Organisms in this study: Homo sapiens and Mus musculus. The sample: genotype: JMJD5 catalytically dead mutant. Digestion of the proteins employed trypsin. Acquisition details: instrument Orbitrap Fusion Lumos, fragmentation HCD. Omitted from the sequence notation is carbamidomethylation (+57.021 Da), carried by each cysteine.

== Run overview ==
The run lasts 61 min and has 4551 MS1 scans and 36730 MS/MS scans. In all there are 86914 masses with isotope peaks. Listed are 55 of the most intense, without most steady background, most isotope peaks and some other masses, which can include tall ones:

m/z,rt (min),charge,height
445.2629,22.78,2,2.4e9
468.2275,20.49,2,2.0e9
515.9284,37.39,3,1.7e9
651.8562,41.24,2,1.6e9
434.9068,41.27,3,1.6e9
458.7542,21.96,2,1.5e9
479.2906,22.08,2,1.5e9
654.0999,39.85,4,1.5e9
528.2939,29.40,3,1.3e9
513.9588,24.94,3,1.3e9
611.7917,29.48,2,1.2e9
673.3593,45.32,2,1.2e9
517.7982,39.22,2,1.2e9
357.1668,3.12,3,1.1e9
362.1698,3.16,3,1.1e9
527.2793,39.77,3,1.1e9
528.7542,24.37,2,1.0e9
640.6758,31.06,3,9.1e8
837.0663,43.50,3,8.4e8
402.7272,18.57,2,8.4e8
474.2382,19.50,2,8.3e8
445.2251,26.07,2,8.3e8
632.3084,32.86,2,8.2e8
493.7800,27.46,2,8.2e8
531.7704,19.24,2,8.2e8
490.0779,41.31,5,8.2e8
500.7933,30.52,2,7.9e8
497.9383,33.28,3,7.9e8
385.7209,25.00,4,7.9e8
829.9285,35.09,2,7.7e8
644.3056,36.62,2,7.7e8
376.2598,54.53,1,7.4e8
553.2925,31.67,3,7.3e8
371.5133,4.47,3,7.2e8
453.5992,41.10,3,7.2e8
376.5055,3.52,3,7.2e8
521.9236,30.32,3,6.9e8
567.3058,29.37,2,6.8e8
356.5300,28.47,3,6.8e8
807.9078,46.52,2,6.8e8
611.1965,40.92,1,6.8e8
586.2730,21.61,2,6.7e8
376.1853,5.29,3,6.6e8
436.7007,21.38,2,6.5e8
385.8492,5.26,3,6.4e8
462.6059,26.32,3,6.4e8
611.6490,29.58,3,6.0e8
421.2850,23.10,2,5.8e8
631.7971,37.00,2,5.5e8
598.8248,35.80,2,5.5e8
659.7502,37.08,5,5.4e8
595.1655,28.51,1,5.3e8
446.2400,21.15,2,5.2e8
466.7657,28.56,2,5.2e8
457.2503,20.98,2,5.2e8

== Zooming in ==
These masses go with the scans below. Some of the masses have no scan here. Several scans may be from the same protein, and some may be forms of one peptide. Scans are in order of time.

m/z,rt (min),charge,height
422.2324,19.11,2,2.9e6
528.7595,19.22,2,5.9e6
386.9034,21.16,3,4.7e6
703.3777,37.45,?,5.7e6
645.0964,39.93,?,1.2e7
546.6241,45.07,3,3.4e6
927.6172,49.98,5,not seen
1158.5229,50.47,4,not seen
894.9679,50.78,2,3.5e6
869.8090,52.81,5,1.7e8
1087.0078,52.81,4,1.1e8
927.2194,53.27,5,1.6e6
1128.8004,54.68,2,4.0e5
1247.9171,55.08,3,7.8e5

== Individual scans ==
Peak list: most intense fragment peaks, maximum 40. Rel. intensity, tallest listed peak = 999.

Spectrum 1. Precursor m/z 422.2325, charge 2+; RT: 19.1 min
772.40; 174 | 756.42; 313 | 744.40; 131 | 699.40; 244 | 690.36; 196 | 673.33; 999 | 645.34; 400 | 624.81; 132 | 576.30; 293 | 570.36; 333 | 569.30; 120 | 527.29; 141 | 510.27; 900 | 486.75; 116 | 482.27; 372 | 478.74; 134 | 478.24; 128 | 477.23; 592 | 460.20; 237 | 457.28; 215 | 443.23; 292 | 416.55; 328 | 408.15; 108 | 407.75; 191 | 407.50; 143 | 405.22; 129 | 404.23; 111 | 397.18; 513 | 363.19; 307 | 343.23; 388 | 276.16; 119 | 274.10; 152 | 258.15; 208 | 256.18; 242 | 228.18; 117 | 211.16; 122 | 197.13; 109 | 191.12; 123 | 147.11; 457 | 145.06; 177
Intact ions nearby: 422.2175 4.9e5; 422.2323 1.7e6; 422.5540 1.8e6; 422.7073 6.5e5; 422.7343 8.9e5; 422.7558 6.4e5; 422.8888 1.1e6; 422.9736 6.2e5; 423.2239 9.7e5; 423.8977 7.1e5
Best match: SGEINPVK [0.99]
Protein: Splicing factor, arginine/serine-rich 19 (SCAF1, Q9H7N4) (or a close relative)
Assigned peaks:
145.06	b2
147.11	y1
274.10	b3
343.23	y3
457.28	y4
570.36	y5
699.40	y6
756.42	y7
Looks chimeric with: QERLYVNSEK (3+), giving y2 276.16, y3 363.19, y4 477.23, b4 527.29, y5 576.30, b5 690.36

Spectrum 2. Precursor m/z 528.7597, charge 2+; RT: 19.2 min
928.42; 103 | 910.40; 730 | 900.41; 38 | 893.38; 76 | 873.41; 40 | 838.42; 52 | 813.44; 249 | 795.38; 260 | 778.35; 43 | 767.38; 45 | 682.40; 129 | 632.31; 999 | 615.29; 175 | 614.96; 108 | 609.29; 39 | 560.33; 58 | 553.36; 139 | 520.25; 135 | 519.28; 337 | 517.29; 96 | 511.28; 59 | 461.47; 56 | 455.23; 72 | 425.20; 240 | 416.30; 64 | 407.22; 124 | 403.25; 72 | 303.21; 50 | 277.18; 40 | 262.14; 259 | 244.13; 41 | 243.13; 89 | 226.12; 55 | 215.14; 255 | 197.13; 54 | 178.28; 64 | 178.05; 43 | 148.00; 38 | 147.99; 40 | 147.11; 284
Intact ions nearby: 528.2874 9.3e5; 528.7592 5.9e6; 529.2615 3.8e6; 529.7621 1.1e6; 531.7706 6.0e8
Best match: RFVNDYDK [0.99]
Protein: Reticulocalbin-2 (RCN2, Q14257)
Assigned peaks:
147.11	y1
244.13	y2-H2O
262.14	y2
403.25	b3
425.20	y3
517.29	b4
520.25	prec-NH3²⁺
615.29	b5-NH3
632.31	b5
767.38	a6
778.35	b6-NH3
795.38	b6
893.38	b7-NH3
900.41	y7
910.40	b7

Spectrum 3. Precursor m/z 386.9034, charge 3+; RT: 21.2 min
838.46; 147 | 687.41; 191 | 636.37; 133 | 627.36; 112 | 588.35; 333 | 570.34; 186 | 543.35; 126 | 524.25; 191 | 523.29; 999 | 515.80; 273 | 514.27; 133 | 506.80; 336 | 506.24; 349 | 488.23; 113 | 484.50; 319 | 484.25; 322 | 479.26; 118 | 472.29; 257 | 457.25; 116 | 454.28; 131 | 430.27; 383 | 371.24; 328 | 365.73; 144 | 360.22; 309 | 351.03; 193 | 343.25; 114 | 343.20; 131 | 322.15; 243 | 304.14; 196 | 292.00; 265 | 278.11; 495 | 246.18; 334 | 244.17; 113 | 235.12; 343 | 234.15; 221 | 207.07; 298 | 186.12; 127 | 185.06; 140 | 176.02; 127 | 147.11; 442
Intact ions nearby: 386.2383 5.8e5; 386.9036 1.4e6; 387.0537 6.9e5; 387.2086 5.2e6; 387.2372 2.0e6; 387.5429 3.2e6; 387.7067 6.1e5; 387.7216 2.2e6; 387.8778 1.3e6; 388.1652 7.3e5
Best match: RTITVGRLDK [0.90]
Protein: Splicing factor, arginine/serine-rich 19 (SCAF1, Q9H7N4)
Assigned peaks:
147.11	y1
186.12	b3²⁺
343.25	a3
371.24	b3
454.28	b4-H2O
472.29	b4
506.80	b9²⁺
570.34	y5-H2O
588.35	y5
687.41	y6

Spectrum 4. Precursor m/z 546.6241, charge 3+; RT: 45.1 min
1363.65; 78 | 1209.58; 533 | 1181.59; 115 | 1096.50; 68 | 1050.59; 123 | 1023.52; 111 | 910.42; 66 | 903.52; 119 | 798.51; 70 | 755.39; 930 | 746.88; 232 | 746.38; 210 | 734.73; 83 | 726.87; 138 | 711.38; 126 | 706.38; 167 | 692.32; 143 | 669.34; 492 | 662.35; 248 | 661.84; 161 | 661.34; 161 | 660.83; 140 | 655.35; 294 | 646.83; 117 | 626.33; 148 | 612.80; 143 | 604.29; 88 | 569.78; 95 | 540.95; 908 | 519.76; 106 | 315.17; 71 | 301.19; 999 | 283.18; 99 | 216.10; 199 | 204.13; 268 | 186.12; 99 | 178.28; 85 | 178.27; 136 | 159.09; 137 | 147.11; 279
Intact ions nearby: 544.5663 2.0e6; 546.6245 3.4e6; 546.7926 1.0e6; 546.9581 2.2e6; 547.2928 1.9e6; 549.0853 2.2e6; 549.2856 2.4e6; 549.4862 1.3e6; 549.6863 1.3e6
Best match: KGESWFFRWLPGK [0.99]
Protein: Protein transport protein Sec16A (SEC16A, O15027)
Assigned peaks:
147.11	y1
159.09	W immonium
186.12	b2
204.13	y2
283.18	y3-H2O
301.19	y3
315.17	b3
519.76	b8²⁺
540.95	prec-NH3³⁺
604.29	b9-NH3²⁺
612.80	b9²⁺
660.83	b10-NH3²⁺
661.34	b10-NH3²⁺ iso1
662.35	y10²⁺
669.34	b10²⁺
726.87	y11²⁺
746.38	b12²⁺
746.88	b12²⁺ iso1
755.39	y12²⁺
903.52	y7
1050.59	y8

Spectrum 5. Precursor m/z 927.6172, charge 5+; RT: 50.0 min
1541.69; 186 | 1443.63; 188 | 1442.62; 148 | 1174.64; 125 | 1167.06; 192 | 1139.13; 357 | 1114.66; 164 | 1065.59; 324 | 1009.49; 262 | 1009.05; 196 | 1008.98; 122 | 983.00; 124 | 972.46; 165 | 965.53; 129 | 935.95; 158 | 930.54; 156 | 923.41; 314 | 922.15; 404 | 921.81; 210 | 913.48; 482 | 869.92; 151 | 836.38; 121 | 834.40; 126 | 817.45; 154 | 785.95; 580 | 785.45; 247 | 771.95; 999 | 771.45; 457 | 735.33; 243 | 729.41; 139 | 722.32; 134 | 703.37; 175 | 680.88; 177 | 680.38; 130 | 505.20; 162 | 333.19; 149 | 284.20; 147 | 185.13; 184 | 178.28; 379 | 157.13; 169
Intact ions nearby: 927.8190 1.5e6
Best match: ALVLDCHYPEDEVGQEDEAESDIFSIREVSFQ(deam)STGESEWK via the M+2 peak [0.85]; anything else [0.15]
Protein: Complement component 1 Q subcomponent-binding protein, mitochondrial (C1QBP, Q07021)
Assigned peaks:
157.13	a2
185.13	b2
284.20	b3
333.19	y2
735.33	y6
836.38	y7
923.41	y8
935.95	y16²⁺
972.46	b8
1009.49	y17²⁺
1167.06	y20²⁺
1442.62	b12
1443.63	b12 iso1
1541.69	b13

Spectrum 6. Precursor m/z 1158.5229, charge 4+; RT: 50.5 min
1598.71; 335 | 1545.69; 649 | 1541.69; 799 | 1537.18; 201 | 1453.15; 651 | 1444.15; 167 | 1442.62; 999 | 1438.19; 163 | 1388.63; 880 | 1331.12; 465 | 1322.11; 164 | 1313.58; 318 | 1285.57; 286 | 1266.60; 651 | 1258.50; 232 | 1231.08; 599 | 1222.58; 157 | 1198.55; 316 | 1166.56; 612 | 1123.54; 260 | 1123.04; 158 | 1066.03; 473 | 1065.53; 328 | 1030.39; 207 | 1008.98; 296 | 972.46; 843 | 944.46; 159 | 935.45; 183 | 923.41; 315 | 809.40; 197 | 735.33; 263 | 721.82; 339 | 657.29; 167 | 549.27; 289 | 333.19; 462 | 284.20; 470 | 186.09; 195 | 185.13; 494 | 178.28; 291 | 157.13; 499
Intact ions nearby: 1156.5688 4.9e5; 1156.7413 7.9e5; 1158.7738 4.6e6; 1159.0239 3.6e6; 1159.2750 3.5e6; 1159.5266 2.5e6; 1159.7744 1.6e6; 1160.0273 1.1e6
Best match: ALVLDCHYPEDEVGQEDEAESDIFSIREVSFQSTGESEWK [0.99]
Protein: Complement component 1 Q subcomponent-binding protein, mitochondrial (C1QBP, Q07021)
Assigned peaks:
157.13	a2
185.13	b2
186.09	GQ internal
284.20	b3
333.19	y2
549.27	y4
657.29	b11²⁺
721.82	b12²⁺
735.33	y6
809.40	b7
923.41	y8
935.45	y16²⁺
944.46	a8
972.46	b8
1008.98	y17²⁺
1065.53	y18²⁺
1066.03	y18²⁺ iso1
1123.04	y19²⁺
1123.54	y19²⁺ iso1
1166.56	y20²⁺
1198.55	b10
1231.08	y21²⁺
1266.60	y22²⁺
1285.57	y11
1313.58	b11
1322.11	y23-H2O²⁺
1331.12	y23²⁺
1388.63	y24²⁺
1442.62	b12
1444.15	y25-H2O²⁺
1453.15	y25²⁺
1537.18	y27-NH3²⁺
1541.69	b13
1545.69	y27²⁺
1598.71	b14

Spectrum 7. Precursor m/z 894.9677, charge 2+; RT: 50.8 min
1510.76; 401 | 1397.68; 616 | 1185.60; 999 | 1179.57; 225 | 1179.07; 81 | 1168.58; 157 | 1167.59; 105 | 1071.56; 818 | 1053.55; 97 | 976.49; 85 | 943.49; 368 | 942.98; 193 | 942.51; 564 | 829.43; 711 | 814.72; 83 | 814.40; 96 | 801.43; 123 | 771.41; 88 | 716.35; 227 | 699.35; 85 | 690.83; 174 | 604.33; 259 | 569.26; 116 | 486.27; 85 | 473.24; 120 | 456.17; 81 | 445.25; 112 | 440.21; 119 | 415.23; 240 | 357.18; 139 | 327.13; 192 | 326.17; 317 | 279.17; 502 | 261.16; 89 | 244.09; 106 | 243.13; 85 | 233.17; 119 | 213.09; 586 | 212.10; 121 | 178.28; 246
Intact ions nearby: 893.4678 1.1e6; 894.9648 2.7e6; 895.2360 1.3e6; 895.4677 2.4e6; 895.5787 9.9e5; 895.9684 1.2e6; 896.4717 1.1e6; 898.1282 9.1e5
Best match: KLSEEEILENPDLFL [0.99]
Protein: Reticulocalbin-2 (RCN2, Q14257)
Assigned peaks:
212.10	NP internal
213.09	PD internal
243.13	EI internal
244.09	EN internal
261.16	y2-H2O
279.17	y2
326.17	PDL internal
327.13	NPD internal
357.18	LEN internal
440.21	NPDL internal
456.17	ENPD internal
473.24	PDLF internal
604.33	y5
690.83	b12-NH3²⁺
699.35	b12²⁺
716.35	b6
801.43	a7
829.43	b7
942.51	b8
1053.55	b9-H2O
1071.56	b9
1167.59	b10-H2O
1168.58	b10-NH3
1185.60	b10
1397.68	b12
1510.76	b13

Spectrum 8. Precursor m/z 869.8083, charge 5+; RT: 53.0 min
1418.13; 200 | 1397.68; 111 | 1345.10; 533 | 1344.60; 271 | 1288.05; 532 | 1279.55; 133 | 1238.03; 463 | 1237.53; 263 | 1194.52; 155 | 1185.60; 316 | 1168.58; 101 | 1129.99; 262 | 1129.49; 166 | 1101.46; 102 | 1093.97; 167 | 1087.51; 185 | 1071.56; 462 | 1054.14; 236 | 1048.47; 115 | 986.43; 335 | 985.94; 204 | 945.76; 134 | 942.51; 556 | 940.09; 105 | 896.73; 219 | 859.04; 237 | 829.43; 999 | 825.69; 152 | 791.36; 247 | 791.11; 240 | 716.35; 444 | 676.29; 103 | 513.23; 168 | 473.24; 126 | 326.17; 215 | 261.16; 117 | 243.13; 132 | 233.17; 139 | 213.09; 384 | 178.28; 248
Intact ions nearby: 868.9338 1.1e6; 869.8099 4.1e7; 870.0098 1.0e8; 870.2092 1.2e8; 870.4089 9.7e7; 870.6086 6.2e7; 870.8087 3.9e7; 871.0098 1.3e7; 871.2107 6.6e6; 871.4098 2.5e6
Compared with scan 7, this peptide measures about 2556.08 Da heavier. Recurring here: scan 7's b6, b7, b8, b9, b10 and b12.
Best match: KLSEEEILENPDLFLTSEATDYGRQLHDDYFYHDEL [0.90]
Protein: Reticulocalbin-2 (RCN2, Q14257)
Assigned peaks:
213.09	PD internal
233.17	LF-CO internal
243.13	y2-H2O
261.16	LF internal
326.17	PDL internal
473.24	PDLF internal
513.23	y4
676.29	y5
716.35	b6
829.43	b7
859.04	y21³⁺
896.73	y22³⁺
942.51	b8
945.76	y23³⁺
985.94	y15²⁺
986.43	y7
1054.14	y26³⁺
1071.56	b9
1093.97	y17²⁺
1101.46	y8
1129.49	y18²⁺
1129.99	y18²⁺ iso1
1168.58	b10-NH3
1185.60	b10
1237.53	y20²⁺
1238.03	y20²⁺ iso1
1279.55	y21-NH3²⁺
1288.05	y21²⁺
1344.60	y22²⁺
1345.10	y22²⁺ iso1
1397.68	b12
1418.13	y23²⁺

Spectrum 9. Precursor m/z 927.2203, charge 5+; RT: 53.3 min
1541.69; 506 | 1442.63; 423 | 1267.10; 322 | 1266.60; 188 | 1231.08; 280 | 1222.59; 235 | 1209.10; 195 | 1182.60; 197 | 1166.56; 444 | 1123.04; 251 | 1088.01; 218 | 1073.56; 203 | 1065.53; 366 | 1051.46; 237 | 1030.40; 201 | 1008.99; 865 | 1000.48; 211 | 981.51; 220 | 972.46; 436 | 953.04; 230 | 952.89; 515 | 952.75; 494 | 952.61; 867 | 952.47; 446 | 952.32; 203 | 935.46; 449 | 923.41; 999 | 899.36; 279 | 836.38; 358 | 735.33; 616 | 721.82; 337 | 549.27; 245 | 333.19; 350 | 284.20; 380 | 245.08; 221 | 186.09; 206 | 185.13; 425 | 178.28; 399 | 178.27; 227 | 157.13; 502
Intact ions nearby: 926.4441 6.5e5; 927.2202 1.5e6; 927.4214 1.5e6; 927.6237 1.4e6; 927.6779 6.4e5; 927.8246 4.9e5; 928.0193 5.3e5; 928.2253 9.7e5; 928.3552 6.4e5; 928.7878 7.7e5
Best match: ALVLDCHYPEDEVGQEDEAESDIFSIREVSFQSTGESEWK via the M+1 peak [0.90]
Protein: Complement component 1 Q subcomponent-binding protein, mitochondrial (C1QBP, Q07021)
Assigned peaks:
157.13	a2
185.13	b2
186.09	GQ internal
245.08	ED internal
284.20	b3
333.19	y2
549.27	y4
721.82	b12²⁺
735.33	y6
836.38	y7
923.41	y8
935.46	y16²⁺
972.46	b8
1000.48	y17-NH3²⁺
1008.99	y17²⁺
1051.46	y9
1065.53	y18²⁺
1123.04	y19²⁺
1166.56	y20²⁺
1231.08	y21²⁺
1266.60	y22²⁺
1267.10	y22²⁺ iso1
1442.63	b12
1541.69	b13

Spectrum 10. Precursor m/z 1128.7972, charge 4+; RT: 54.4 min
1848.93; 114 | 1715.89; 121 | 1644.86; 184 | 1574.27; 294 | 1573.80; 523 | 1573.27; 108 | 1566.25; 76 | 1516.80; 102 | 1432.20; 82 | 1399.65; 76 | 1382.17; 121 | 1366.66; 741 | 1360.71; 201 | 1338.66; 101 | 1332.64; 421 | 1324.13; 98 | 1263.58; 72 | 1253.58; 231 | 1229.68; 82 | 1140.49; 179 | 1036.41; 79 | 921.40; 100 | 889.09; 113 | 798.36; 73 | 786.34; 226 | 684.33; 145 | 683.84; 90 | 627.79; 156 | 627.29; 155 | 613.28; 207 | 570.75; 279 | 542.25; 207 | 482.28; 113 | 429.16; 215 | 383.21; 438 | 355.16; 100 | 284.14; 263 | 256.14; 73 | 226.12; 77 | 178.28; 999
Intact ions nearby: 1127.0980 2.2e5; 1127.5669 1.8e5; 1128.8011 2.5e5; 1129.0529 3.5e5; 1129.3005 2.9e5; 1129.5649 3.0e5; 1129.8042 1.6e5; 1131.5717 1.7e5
Best match: DNDGRLDPQELLPWVVPNNQGIAQEEALHLIDEMDLNGDK via the M+1 peak [0.50]; anything else [0.50]
Protein: Reticulocalbin-2 (RCN2, Q14257), if the peptide is right
Assigned peaks:
355.16	PQE internal
383.21	PWV internal
482.28	PWVV internal
570.75	b10²⁺
627.29	b11²⁺
627.79	b11²⁺ iso1
683.84	b12²⁺
786.34	b7
921.40	y8
1140.49	b10
1253.58	b11
1324.13	y24-NH3²⁺
1332.64	y24²⁺
1338.66	a12
1366.66	b12
1382.17	y25²⁺
1399.65	y12
1573.27	y28²⁺

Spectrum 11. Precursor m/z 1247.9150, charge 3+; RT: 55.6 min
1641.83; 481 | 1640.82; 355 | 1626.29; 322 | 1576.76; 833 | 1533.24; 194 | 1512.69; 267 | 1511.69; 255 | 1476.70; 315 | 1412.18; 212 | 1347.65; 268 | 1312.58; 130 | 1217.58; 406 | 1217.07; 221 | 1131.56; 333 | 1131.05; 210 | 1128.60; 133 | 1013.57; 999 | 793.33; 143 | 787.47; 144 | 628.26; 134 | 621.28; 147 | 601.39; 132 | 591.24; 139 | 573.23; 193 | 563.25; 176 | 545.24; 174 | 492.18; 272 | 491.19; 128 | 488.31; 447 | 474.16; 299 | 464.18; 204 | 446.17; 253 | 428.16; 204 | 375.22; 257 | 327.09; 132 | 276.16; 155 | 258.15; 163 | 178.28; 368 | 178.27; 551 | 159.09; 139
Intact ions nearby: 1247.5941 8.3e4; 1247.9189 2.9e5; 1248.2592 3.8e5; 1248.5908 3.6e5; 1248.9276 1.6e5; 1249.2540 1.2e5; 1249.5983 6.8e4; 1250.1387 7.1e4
Best match: NGDGFVSLEEFLGDYRWDPTAN(deam)EDPEWILVEK [0.60]; anything else [0.40]
Protein: Reticulocalbin-2 (RCN2, Q14257), if the peptide is right
Assigned peaks:
159.09	W immonium
258.15	y2-H2O
276.16	y2
327.09	b4-NH3
375.22	y3
474.16	b5-NH3
488.31	y4
491.19	b5
573.23	b6-NH3
601.39	y5
621.28	DYRW internal
787.47	y6
1013.57	y8
1128.60	y9
1131.56	y18²⁺
1217.58	y20²⁺
1347.65	y22²⁺
1412.18	y23²⁺
1476.70	y24²⁺
1533.24	y25²⁺
1576.76	y26²⁺
1626.29	y27²⁺
1641.83	y14

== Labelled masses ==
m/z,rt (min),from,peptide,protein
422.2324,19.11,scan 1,SGEINPVK,SCAF1 (or a close relative)
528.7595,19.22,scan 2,RFVNDYDK,RCN2
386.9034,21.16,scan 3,RTITVGRLDK,SCAF1
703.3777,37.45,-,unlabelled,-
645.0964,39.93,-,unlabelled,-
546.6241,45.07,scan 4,KGESWFFRWLPGK,SEC16A
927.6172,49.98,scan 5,ALVLDCHYPEDEVGQEDEAESDIFSIREVSFQ(deam)STGESEWK via the M+2 peak,C1QBP
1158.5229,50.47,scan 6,ALVLDCHYPEDEVGQEDEAESDIFSIREVSFQSTGESEWK,C1QBP
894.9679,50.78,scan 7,KLSEEEILENPDLFL,RCN2
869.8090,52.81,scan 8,KLSEEEILENPDLFLTSEATDYGRQLHDDYFYHDEL,RCN2
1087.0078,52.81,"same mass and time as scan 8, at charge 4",KLSEEEILENPDLFLTSEATDYGRQLHDDYFYHDEL,RCN2
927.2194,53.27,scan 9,ALVLDCHYPEDEVGQEDEAESDIFSIREVSFQSTGESEWK via the M+1 peak,C1QBP
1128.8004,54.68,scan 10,DNDGRLDPQELLPWVVPNNQGIAQEEALHLIDEMDLNGDK via the M+1 peak (only a guess),"RCN2, if the peptide is right"
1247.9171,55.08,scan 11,NGDGFVSLEEFLGDYRWDPTAN(deam)EDPEWILVEK (uncertain),"RCN2, if the peptide is right"

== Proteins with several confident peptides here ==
- Scans 1 and 3: 2 peptides of Splicing factor, arginine/serine-rich 19 (SCAF1, Q9H7N4). These scans cover residues 703-712 and 1255-1262 of its 1312 residues. 1 of the peptides could also come from a close relative.
- Scans 2, 7 and 8: 3 peptides of Reticulocalbin-2 (RCN2, Q14257). These scans cover residues 234-241 and 282-317 of its 317 residues. Scans 10 and 11 may belong here too.